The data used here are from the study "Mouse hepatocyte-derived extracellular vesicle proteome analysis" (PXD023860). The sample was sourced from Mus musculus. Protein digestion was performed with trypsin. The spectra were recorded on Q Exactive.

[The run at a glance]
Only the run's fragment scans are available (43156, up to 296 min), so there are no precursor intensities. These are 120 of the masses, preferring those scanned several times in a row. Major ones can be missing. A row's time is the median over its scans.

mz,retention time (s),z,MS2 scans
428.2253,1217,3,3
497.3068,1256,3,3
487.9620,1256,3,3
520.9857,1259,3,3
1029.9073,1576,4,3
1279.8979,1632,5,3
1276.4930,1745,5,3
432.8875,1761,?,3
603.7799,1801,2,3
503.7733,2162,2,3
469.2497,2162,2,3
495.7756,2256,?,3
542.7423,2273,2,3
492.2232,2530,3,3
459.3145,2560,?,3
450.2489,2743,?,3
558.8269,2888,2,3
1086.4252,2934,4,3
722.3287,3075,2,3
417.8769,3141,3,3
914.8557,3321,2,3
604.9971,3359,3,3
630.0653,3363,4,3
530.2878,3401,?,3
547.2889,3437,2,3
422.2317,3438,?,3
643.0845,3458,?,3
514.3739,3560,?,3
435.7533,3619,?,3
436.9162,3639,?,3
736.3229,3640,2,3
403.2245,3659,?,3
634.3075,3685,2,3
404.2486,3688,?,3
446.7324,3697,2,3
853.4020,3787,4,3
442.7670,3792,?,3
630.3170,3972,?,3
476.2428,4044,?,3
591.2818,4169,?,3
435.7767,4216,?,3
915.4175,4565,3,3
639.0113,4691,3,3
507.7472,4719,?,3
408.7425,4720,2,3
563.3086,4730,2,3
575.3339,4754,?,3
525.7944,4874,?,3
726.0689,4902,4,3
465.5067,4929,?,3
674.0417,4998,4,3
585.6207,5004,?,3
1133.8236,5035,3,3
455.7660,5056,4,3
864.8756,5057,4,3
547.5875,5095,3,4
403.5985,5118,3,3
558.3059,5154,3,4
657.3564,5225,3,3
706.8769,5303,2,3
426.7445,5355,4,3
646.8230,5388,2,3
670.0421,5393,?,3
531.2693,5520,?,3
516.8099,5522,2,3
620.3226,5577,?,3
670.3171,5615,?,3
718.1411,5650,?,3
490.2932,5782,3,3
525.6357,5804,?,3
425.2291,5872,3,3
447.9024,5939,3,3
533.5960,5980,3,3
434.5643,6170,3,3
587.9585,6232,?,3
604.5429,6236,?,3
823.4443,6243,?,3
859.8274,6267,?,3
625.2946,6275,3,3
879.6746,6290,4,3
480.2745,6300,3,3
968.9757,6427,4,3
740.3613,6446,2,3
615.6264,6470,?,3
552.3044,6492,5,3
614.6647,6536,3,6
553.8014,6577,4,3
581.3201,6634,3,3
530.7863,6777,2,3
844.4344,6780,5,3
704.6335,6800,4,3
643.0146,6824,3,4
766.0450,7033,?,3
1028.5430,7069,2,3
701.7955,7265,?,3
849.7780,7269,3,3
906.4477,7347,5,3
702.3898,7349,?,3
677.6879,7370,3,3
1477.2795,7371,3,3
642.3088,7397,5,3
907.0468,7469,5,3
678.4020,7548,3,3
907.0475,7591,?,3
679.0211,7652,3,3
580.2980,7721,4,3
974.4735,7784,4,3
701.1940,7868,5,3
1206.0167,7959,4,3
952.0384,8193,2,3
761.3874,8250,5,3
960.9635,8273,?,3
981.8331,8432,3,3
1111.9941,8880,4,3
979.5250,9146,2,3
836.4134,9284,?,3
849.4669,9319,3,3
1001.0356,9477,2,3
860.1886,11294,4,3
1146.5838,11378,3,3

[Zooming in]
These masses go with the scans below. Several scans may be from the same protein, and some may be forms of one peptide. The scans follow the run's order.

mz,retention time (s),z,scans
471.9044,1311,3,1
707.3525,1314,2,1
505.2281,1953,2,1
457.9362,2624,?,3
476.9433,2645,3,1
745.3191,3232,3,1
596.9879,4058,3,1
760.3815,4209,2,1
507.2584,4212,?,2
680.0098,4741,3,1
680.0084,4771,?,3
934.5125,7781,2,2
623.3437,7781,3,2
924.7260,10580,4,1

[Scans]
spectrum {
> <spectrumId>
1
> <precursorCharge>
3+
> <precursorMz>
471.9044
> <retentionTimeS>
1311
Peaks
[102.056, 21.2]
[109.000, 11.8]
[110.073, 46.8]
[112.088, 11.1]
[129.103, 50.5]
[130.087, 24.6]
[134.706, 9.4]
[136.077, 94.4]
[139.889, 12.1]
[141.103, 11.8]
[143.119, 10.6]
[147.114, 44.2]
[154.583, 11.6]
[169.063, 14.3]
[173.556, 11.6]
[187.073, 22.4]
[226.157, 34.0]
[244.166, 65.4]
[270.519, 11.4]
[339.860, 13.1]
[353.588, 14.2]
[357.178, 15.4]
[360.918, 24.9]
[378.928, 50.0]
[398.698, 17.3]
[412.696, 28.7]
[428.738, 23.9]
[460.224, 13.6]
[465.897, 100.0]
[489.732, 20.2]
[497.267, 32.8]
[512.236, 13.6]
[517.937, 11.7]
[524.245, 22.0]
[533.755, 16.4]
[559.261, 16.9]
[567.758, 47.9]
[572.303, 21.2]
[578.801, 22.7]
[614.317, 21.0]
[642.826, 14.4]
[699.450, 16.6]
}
Interpreted peaks:
| m/z | ion |
|---|---|
| 147.114 | y1 |
| 244.166 | y2 |
| 572.303 | y6 |
| 428.738 | y8++ |
| 497.267 | y9++ |
| 578.801 | y10++ |
| 614.317 | y11++ |
| 642.826 | y12++ |
| 187.073 | b2 |
| 129.103 | y1-H2O |
| 130.087 | y1-NH3 |
| 226.157 | y2-H2O |
| 169.063 | b2-H2O |
| 412.696 | b7-H2O++ |
| 489.732 | b9-H2O++ |
| 102.056 | a1 |
| 465.897 | precursor-H2O+++ |
| 110.073 | Imm-H |
| 112.088 | Imm-R-NH3 |
| 136.077 | Imm-Y |
Suggested sequence: EGAYHRQPGSSPK [firm, 99%]

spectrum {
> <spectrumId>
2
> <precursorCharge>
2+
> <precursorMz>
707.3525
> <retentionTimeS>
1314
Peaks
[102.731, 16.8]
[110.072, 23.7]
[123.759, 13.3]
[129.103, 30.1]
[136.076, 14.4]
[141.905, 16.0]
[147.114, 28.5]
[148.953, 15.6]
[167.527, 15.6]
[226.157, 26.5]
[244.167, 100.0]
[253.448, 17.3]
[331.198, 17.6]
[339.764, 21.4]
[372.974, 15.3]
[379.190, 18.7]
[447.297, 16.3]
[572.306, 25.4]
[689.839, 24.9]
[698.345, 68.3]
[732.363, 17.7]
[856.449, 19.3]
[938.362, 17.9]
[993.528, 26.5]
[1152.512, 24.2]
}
Same neutral mass as scan 1, in a different charge state and at about the same time. Recurring here: that scan's y1, y2 and y6.
Interpreted peaks:
| m/z | ion |
|---|---|
| 147.114 | y1 |
| 244.167 | y2 |
| 331.198 | y3 |
| 572.306 | y6 |
| 993.528 | y9 |
| 129.103 | y1-H2O |
| 226.157 | y2-H2O |
| 698.345 | precursor-H2O++ |
| 110.072 | Imm-H |
| 136.076 | Imm-Y |
Suggested sequence: EGAYHRQPGSSPK [firm, 99%]

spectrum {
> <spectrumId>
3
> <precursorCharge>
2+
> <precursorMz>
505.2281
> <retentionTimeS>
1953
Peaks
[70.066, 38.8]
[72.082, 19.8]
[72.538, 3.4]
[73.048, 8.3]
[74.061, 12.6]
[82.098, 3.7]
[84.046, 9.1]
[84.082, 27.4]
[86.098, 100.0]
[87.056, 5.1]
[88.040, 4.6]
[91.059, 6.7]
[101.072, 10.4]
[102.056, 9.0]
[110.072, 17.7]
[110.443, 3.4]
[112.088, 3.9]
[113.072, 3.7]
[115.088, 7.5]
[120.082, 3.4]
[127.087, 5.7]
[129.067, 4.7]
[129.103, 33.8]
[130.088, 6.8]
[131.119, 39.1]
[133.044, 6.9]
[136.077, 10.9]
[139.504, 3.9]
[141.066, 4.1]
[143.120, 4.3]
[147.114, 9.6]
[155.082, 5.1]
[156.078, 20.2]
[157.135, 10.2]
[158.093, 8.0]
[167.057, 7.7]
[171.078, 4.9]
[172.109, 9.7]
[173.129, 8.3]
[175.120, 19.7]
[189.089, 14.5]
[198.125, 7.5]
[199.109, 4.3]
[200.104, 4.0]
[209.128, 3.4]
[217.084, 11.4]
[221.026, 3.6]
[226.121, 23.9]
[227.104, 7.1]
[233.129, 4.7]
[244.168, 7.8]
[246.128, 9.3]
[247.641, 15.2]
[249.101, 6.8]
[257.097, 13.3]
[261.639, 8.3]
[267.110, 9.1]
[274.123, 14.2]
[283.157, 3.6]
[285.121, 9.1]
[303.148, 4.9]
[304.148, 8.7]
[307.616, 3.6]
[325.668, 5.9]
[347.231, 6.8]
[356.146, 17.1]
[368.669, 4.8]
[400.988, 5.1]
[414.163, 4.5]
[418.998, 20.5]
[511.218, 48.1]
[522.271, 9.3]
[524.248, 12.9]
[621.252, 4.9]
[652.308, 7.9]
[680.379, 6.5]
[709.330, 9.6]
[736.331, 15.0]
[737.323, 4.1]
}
Interpreted peaks:
| m/z | ion |
|---|---|
| 156.078 | y1 |
| 285.121 | y2 |
| 414.163 | y3 |
| 511.218 | y4 |
| 736.331 | y6 |
| 368.669 | y6++ |
| 274.123 | b2 |
| 267.110 | y2-H2O |
| 246.128 | a2 |
| 356.146 | int(PEE) |
| 70.066 | Imm-P |
| 84.046 | Imm-E-H2O |
| 86.098 | Imm-L/I |
| 101.072 | Imm-Q |
| 102.056 | Imm-E |
| 110.072 | Imm-H |
| 133.044 | Imm-C(cam) |
Suggested sequence: IC(cam)PQPEEH [firm, 98%]

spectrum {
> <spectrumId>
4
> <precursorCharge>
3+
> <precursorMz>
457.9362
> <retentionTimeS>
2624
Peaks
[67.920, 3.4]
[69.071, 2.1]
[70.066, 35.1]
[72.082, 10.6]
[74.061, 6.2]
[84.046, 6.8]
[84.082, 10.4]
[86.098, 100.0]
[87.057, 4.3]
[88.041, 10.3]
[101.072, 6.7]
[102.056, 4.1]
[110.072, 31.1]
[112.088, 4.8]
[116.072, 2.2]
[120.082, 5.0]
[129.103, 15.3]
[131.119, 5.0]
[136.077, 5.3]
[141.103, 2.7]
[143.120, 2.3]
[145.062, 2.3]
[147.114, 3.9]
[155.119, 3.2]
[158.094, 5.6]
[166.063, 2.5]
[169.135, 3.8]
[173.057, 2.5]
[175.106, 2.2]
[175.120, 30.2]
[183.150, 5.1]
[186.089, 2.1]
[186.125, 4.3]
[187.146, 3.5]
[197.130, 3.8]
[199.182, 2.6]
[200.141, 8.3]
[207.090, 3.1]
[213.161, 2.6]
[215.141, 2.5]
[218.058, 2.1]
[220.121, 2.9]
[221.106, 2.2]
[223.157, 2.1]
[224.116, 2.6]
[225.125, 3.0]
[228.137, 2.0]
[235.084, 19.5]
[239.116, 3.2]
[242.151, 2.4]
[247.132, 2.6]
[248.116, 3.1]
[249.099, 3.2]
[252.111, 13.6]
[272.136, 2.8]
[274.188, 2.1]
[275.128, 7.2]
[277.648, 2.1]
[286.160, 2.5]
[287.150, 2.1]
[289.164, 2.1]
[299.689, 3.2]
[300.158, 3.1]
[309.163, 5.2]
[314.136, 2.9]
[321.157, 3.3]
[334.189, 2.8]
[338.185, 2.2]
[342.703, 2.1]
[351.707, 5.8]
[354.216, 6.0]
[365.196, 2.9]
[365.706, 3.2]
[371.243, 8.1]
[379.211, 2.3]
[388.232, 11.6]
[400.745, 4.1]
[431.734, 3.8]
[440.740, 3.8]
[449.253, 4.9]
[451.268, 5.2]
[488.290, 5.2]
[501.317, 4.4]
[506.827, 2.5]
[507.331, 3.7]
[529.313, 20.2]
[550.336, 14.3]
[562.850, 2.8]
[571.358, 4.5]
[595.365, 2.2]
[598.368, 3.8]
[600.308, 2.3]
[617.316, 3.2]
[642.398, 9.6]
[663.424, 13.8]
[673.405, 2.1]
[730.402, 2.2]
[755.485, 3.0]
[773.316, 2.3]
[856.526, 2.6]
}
Interpreted peaks:
| m/z | ion |
|---|---|
| 175.120 | y1 |
| 274.188 | y2 |
| 371.243 | y3 |
| 186.125 | y3++ |
| 529.313 | y5 |
| 642.398 | y6 |
| 755.485 | y7 |
| 856.526 | y8 |
| 242.151 | b2 |
| 379.211 | b3 |
| 617.316 | b5 |
| 309.163 | b5++ |
| 730.402 | b6 |
| 365.706 | b6++ |
| 158.094 | y1-NH3 |
| 354.216 | y3-NH3 |
| 488.290 | y9-H2O++ |
| 225.125 | b2-NH3 |
| 300.158 | b5-H2O++ |
| 449.253 | b8-NH3++ |
| 169.135 | int(PV-CO) |
| 187.146 | int(TL-CO) |
| 197.130 | int(PV) |
| 215.141 | int(TL) |
| 221.106 | int(HT-H2O) |
| 239.116 | int(HT) |
| 247.132 | int(HH-CO) |
| 275.128 | int(HH) |
| 70.066 | Imm-P |
| 72.082 | Imm-V |
| 74.061 | Imm-T |
| 84.046 | Imm-Q-NH3 |
| 86.098 | Imm-L/I |
| 101.072 | Imm-Q |
| 110.072 | Imm-H |
| 112.088 | Imm-R-NH3 |
Suggested sequence: IQHHTLLASPVR [firm, 99%]

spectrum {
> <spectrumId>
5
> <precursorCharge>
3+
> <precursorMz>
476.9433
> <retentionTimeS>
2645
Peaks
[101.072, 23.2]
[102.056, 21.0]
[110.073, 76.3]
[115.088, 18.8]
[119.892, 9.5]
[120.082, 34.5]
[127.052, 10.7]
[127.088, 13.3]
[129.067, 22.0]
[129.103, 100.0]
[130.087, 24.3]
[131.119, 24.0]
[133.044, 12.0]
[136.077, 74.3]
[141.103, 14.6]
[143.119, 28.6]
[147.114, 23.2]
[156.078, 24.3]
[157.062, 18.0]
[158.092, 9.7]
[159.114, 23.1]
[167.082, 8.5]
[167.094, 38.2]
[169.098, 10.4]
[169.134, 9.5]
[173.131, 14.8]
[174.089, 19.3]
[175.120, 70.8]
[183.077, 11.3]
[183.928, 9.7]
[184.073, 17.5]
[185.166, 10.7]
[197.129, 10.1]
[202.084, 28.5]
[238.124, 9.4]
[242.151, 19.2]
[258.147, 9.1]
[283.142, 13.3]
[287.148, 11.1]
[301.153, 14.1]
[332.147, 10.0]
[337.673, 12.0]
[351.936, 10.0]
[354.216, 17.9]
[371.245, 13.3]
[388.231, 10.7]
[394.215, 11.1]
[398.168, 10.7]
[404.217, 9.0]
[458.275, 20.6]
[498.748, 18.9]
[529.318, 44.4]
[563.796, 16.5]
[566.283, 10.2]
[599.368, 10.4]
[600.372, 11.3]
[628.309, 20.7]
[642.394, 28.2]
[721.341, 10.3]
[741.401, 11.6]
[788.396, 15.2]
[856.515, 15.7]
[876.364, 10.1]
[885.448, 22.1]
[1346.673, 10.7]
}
Interpreted peaks:
| m/z | ion |
|---|---|
| 175.120 | y1 |
| 371.245 | y3 |
| 458.275 | y4 |
| 529.318 | y5 |
| 642.394 | y6 |
| 856.515 | y8 |
| 242.151 | b2 |
| 287.148 | b4++ |
| 337.673 | b5++ |
| 394.215 | b6++ |
| 158.092 | y1-NH3 |
| 354.216 | y3-NH3 |
| 101.072 | Imm-Q |
| 110.073 | Imm-H |
Suggested sequence: IQH(cam)HTLLASPVR [speculative, 35%]; else IQHH(cam)TLLASPVR [speculative, 35%]
The peaks do not settle the modification site.

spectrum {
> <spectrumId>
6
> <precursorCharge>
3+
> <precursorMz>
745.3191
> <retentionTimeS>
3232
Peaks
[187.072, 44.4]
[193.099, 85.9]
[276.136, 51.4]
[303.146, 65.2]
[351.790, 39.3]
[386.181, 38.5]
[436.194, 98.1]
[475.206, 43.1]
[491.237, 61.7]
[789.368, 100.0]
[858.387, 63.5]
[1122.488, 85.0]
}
Interpreted peaks:
| m/z | ion |
|---|---|
| 436.194 | y3 |
| 1122.488 | y10 |
| 491.237 | b3 |
| 789.368 | b6 |
| 475.206 | b7++ |
| 386.181 | b6-H2O++ |
| 193.099 | a1 |
| 187.072 | int(GE) |
Suggested sequence: (cam)-YRNPSNC(cam)YGEESNAVC(cam)EK [tentative, 40%]

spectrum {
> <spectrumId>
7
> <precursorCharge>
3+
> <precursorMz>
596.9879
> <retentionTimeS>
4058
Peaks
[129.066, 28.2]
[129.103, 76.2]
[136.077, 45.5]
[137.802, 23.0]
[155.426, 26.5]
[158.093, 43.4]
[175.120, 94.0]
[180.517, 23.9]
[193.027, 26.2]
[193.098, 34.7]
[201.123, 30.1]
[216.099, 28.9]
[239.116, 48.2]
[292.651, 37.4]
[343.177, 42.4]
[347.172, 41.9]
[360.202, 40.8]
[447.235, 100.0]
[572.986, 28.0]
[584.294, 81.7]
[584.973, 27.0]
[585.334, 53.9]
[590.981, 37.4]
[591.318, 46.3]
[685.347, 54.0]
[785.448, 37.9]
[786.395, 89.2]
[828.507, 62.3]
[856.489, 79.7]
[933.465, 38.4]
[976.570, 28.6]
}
Interpreted peaks:
| m/z | ion |
|---|---|
| 175.120 | y1 |
| 360.202 | y3 |
| 447.235 | y4 |
| 584.294 | y5 |
| 292.651 | y5++ |
| 685.347 | y6 |
| 343.177 | y6++ |
| 786.395 | y7 |
| 933.465 | y8 |
| 585.334 | b5 |
| 785.448 | b7 |
| 856.489 | b8 |
| 158.093 | y1-NH3 |
| 590.981 | precursor-H2O+++ |
| 591.318 | precursor-NH3+++ |
| 201.123 | int(SI) |
| 216.099 | int(SQ) |
| 239.116 | int(TH) |
Suggested sequence: LREVSISAFTTHSQGR [firm, 99%]

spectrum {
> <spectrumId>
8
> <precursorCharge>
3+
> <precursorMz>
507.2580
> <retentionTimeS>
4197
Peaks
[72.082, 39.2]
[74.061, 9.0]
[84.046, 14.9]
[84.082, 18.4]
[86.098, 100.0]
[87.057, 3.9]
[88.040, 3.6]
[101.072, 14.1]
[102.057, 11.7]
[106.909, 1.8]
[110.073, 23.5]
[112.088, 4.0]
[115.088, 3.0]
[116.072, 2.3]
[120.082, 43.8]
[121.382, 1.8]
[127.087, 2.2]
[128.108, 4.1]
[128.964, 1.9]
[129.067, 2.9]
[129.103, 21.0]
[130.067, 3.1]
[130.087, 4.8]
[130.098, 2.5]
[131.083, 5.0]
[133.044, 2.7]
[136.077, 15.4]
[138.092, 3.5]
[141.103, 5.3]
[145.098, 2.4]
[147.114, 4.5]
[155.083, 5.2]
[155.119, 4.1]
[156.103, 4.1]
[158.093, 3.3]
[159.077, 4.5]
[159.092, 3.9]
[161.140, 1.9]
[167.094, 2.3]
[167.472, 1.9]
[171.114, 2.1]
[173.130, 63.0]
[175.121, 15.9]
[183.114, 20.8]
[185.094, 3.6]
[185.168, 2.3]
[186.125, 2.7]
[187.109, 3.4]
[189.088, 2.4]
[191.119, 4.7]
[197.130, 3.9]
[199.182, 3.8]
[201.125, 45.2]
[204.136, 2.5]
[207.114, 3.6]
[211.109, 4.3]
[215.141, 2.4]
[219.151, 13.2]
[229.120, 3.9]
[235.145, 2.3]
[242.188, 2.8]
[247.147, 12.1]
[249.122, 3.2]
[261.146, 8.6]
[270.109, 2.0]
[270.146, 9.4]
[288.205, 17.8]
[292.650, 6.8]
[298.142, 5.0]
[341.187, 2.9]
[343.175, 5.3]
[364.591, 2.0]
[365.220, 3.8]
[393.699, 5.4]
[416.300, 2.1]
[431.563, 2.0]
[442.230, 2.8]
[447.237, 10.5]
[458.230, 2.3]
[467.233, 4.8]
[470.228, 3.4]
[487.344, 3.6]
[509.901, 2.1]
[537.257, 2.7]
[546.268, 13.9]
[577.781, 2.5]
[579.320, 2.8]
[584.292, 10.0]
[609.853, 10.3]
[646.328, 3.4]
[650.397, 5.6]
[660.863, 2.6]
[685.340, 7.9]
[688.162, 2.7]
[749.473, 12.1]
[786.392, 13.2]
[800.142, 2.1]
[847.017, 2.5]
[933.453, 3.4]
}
Against scan 7, this peptide measures about 269.19 Da lighter. Shared peaks include scan 7's y1, y4, y5, y5++, y6, y6++, y7 and y8.
Interpreted peaks:
| m/z | ion |
|---|---|
| 175.121 | y1 |
| 447.237 | y4 |
| 584.292 | y5 |
| 292.650 | y5++ |
| 685.340 | y6 |
| 343.175 | y6++ |
| 786.392 | y7 |
| 393.699 | y7++ |
| 933.453 | y8 |
| 467.233 | y8++ |
| 546.268 | y10++ |
| 646.328 | y12++ |
| 229.120 | b2 |
| 158.093 | y1-NH3 |
| 458.230 | y8-H2O++ |
| 537.257 | y10-H2O++ |
| 211.109 | b2-H2O |
| 298.142 | b3-H2O |
| 102.057 | a1 |
| 201.125 | a2 |
| 131.083 | int(SA-CO) |
| 159.077 | int(SA) |
| 187.109 | int(VS) |
| 249.122 | int(FT) |
| 72.082 | Imm-V |
| 74.061 | Imm-T |
| 84.046 | Imm-E-H2O |
| 86.098 | Imm-L/I |
| 101.072 | Imm-Q |
| 110.073 | Imm-H |
| 112.088 | Imm-R-NH3 |
| 120.082 | Imm-F |
Suggested sequence: EVSISAFTTHSQGR [firm, 99%]

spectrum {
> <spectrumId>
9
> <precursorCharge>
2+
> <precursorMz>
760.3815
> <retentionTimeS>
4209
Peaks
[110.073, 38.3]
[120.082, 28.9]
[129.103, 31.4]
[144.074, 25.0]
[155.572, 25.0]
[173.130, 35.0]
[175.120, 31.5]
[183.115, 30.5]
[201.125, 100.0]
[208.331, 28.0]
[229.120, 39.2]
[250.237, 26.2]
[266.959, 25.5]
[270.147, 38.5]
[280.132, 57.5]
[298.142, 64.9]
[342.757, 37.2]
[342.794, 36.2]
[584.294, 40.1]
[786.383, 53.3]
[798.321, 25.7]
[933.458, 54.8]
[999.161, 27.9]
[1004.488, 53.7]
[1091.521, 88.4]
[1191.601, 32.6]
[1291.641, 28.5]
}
Same neutral mass as scan 8, in a different charge state and at about the same time. Shared peaks include that scan's b2, y1, y5, y7 and y8.
Interpreted peaks:
| m/z | ion |
|---|---|
| 175.120 | y1 |
| 584.294 | y5 |
| 786.383 | y7 |
| 933.458 | y8 |
| 1004.488 | y9 |
| 1091.521 | y10 |
| 1291.641 | y12 |
| 229.120 | b2 |
| 298.142 | b3-H2O |
| 201.125 | a2 |
| 110.073 | Imm-H |
| 120.082 | Imm-F |
Suggested sequence: EVSISAFTTHSQGR [firm, 99%]

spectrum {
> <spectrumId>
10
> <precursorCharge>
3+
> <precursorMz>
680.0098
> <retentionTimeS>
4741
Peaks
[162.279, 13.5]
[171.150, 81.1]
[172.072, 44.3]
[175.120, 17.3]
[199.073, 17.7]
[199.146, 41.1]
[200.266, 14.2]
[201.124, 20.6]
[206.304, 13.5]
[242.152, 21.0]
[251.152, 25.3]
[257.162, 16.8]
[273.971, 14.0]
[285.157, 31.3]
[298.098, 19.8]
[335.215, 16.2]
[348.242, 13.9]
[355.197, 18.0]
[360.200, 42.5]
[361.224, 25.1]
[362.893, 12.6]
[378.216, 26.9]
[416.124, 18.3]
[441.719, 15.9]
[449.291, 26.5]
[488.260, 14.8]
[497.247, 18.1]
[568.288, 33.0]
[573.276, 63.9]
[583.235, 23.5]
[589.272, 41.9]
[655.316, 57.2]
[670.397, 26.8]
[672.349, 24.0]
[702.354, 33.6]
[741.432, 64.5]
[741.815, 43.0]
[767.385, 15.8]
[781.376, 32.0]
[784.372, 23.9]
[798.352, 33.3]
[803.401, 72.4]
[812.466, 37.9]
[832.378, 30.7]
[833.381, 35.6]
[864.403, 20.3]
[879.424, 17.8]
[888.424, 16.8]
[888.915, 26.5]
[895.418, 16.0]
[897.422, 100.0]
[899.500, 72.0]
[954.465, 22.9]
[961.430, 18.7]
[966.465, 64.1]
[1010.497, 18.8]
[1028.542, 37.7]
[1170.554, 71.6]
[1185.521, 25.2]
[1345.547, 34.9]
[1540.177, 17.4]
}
Interpreted peaks:
| m/z | ion |
|---|---|
| 670.397 | y6 |
| 741.432 | y7 |
| 812.466 | y8 |
| 899.500 | y9 |
| 1028.542 | y10 |
| 199.146 | b2 |
| 449.291 | b4 |
| 781.376 | b7 |
| 441.719 | b8++ |
| 897.422 | b17++ |
| 864.403 | b8-H2O |
| 888.424 | b17-H2O++ |
| 888.915 | b17-NH3++ |
| 171.150 | a2 |
Suggested sequence: VVLHC(cam)GDTQESAARGPDIL [firm, 99%]

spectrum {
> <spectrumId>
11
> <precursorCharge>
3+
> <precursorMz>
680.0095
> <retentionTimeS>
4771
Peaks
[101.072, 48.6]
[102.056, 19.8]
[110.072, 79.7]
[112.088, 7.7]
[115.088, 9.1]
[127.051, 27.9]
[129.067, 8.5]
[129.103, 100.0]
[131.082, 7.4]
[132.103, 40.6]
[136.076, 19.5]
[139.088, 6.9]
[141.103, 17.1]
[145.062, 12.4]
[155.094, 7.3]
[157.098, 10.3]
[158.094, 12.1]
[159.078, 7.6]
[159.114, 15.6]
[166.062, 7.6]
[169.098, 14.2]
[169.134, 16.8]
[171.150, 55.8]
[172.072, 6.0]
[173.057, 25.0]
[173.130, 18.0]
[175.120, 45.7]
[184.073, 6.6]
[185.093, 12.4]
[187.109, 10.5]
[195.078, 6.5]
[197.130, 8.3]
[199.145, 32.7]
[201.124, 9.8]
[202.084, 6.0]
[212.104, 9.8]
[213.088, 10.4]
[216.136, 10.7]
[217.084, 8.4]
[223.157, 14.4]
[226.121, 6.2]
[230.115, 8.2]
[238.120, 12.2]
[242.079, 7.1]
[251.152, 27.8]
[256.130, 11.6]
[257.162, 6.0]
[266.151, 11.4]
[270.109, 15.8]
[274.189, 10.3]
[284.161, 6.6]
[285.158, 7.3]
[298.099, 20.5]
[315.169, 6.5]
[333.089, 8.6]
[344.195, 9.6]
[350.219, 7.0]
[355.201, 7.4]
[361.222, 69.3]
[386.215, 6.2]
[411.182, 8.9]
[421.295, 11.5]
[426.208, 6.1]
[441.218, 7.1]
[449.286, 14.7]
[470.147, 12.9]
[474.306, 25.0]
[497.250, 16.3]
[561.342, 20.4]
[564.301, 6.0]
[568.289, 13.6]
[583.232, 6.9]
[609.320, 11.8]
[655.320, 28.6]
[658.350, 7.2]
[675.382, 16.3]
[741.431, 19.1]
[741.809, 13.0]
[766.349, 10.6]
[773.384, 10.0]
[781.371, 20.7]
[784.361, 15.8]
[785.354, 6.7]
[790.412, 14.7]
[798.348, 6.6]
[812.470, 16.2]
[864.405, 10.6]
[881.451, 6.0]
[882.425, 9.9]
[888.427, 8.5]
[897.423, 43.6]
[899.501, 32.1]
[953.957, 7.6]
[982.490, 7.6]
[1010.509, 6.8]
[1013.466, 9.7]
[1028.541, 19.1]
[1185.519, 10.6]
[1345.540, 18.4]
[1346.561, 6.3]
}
The same precursor as scan 10. Recurring here: that scan's b2, b4, b7, b17++, y7, y8, y9 and y10.
Interpreted peaks:
| m/z | ion |
|---|---|
| 132.103 | y1 |
| 741.431 | y7 |
| 812.470 | y8 |
| 899.501 | y9 |
| 1028.541 | y10 |
| 199.145 | b2 |
| 449.286 | b4 |
| 609.320 | b5 |
| 781.371 | b7 |
| 882.425 | b8 |
| 897.423 | b17++ |
| 953.957 | b18++ |
| 864.405 | b8-H2O |
| 888.427 | b17-H2O++ |
| 171.150 | a2 |
| 421.295 | a4 |
| 212.104 | int(SAA-H2O) |
| 230.115 | int(SAA) |
| 270.109 | int(GPD) |
| 333.089 | int(C(cam)GD) |
| 350.219 | int(VLH) |
| 386.215 | int(SAAR) |
| 411.182 | int(LHC(cam)) |
| 470.147 | int(HC(cam)GD) |
| 101.072 | Imm-Q |
| 102.056 | Imm-E |
| 110.072 | Imm-H |
| 112.088 | Imm-R-NH3 |
Suggested sequence: VVLHC(cam)GDTQESAARGPDIL [firm, 99%]

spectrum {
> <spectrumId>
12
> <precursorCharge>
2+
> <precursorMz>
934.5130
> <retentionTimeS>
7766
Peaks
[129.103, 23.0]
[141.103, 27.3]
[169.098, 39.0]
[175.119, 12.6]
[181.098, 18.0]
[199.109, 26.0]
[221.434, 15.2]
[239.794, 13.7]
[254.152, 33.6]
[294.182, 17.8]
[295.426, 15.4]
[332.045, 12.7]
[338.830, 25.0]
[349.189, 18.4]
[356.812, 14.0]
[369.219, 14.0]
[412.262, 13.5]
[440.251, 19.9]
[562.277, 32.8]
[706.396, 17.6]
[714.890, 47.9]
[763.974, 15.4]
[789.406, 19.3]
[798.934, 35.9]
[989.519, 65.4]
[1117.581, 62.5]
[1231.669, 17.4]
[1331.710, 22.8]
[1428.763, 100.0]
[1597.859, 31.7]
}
Interpreted peaks:
| m/z | ion |
|---|---|
| 175.119 | y1 |
| 562.277 | y4 |
| 789.406 | y6 |
| 989.519 | y8 |
| 1117.581 | y9 |
| 1331.710 | y11 |
| 1428.763 | y12 |
| 714.890 | y12++ |
| 798.934 | y14++ |
| 369.219 | b4 |
| 440.251 | b5 |
| 254.152 | b3-H2O |
| 141.103 | int(PA-CO) |
| 169.098 | int(PA) |
| 181.098 | int(PT-H2O) |
| 199.109 | int(PT) |
Suggested sequence: ASLPAPTIQSLNLSWNR [firm, 99%]

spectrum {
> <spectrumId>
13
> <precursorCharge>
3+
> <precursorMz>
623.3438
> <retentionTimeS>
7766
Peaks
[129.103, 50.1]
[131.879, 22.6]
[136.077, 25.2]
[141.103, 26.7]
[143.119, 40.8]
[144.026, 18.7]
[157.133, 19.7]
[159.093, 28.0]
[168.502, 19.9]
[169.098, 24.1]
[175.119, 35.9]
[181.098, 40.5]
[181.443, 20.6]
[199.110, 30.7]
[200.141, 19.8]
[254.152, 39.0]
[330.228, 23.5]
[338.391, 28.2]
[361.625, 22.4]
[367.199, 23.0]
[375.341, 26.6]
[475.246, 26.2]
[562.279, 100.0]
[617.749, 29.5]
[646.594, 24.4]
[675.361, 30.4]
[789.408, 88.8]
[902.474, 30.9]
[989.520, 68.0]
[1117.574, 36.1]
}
The same neutral mass as scan 12, in a different charge state and at about the same time. Shared peaks include scan 12's y1, y4, y6, y8 and y9.
Interpreted peaks:
| m/z | ion |
|---|---|
| 175.119 | y1 |
| 475.246 | y3 |
| 562.279 | y4 |
| 675.361 | y5 |
| 789.408 | y6 |
| 902.474 | y7 |
| 989.520 | y8 |
| 1117.574 | y9 |
| 254.152 | b3-H2O |
| 141.103 | int(PA-CO) |
| 169.098 | int(PA) |
| 181.098 | int(PT-H2O) |
| 199.110 | int(PT) |
| 367.199 | int(PAPT) |
| 159.093 | Imm-W |
Suggested sequence: ASLPAPTIQSLNLSWNR [firm, 99%]

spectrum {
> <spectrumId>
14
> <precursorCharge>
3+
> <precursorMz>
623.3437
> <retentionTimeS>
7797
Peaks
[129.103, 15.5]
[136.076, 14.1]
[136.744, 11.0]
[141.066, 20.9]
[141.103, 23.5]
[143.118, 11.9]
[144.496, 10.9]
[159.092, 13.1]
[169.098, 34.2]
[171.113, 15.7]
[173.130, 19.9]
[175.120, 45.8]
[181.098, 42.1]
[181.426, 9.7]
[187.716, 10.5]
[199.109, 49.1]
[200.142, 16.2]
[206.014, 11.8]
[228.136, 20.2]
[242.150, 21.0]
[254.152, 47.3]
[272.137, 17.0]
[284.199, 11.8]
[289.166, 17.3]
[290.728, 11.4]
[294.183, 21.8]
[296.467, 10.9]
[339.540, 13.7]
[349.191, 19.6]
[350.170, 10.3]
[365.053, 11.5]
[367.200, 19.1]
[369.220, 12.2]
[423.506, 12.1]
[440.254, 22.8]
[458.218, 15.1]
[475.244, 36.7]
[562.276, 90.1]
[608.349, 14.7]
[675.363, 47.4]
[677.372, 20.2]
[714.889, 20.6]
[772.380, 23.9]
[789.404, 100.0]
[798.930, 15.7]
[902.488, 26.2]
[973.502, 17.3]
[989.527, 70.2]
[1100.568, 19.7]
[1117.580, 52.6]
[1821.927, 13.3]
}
The same precursor as scan 13. Recurring here: that scan's y1, y3, y4, y5, y6, y7, y8 and y9.
Interpreted peaks:
| m/z | ion |
|---|---|
| 175.120 | y1 |
| 289.166 | y2 |
| 475.244 | y3 |
| 562.276 | y4 |
| 675.363 | y5 |
| 789.404 | y6 |
| 902.488 | y7 |
| 989.527 | y8 |
| 1117.580 | y9 |
| 714.889 | y12++ |
| 798.930 | y14++ |
| 369.220 | b4 |
| 440.254 | b5 |
| 272.137 | y2-NH3 |
| 458.218 | y3-NH3 |
| 772.380 | y6-NH3 |
| 1100.568 | y9-NH3 |
| 141.066 | b2-H2O |
| 254.152 | b3-H2O |
| 141.103 | int(PA-CO) |
| 169.098 | int(PA) |
| 171.113 | int(PT-CO) |
| 181.098 | int(PT-H2O) |
| 199.109 | int(PT) |
| 200.142 | int(LN-CO) |
| 228.136 | int(LN) |
| 242.150 | int(IQ) |
| 367.200 | int(PAPT) |
| 608.349 | int(PAPTIQ) |
| 159.092 | Imm-W |
Suggested sequence: ASLPAPTIQSLNLSWNR [firm, 99%]

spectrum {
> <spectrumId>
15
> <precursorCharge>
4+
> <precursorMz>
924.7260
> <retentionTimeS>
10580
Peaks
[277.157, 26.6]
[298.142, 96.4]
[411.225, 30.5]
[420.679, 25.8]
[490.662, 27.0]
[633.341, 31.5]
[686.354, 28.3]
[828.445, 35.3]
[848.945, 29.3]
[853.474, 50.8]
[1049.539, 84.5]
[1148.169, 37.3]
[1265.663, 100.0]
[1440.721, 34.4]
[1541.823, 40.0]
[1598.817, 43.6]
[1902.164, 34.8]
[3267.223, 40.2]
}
Interpreted peaks:
| m/z | ion |
|---|---|
| 853.474 | y7 |
| 1265.663 | y11 |
| 633.341 | y11++ |
| 1049.539 | y19++ |
| 277.157 | b2 |
| 1598.817 | b15 |
| 298.142 | int(PAE) |
| 411.225 | int(LPAE) |
Suggested sequence: YLESLDLSHN(deam)GLAALPAEIFTSSPLSDINLSHNR [tentative, 60%]

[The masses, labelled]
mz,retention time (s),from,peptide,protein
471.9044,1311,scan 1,EGAYHRQPGSSPK,Tsku
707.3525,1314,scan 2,EGAYHRQPGSSPK,Tsku
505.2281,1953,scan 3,IC(cam)PQPEEH,"A2M of Bos taurus, a contaminant"
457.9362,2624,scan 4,IQHHTLLASPVR,"A2M of Bos taurus, a contaminant"
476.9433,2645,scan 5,IQH(cam)HTLLASPVR (only a guess),"A2M of Bos taurus, a contaminant, if the peptide is right"
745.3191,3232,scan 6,(cam)-YRNPSNC(cam)YGEESNAVC(cam)EK (only a guess),"A2M of Bos taurus, a contaminant, if the peptide is right"
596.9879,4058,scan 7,LREVSISAFTTHSQGR,Tsku
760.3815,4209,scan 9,EVSISAFTTHSQGR,Tsku
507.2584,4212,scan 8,EVSISAFTTHSQGR,Tsku
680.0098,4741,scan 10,VVLHC(cam)GDTQESAARGPDIL,Tsku
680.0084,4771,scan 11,VVLHC(cam)GDTQESAARGPDIL,Tsku
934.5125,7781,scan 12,ASLPAPTIQSLNLSWNR,Tsku
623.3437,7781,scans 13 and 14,ASLPAPTIQSLNLSWNR,Tsku
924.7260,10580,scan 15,YLESLDLSHN(deam)GLAALPAEIFTSSPLSDINLSHNR (uncertain),"Tsku, if the peptide is right"

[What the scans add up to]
- Scans 1, 2, 7, 8, 9, 10, 11, 12, 13 and 14: 5 peptides of Tsukushi (Tsku, Q8CBR6). These scans cover residues 144-159, 180-196 and 323-354 of its 354 residues. Scan 15 may belong here too.
- Scans 3 and 4: 2 peptides of Alpha-2-macroglobulin (A2M, Q7SIH1, Bos taurus), a common contaminant. These scans cover residues 690-697 and 699-710 of its 1510 residues. Scans 5 and 6 may belong here too.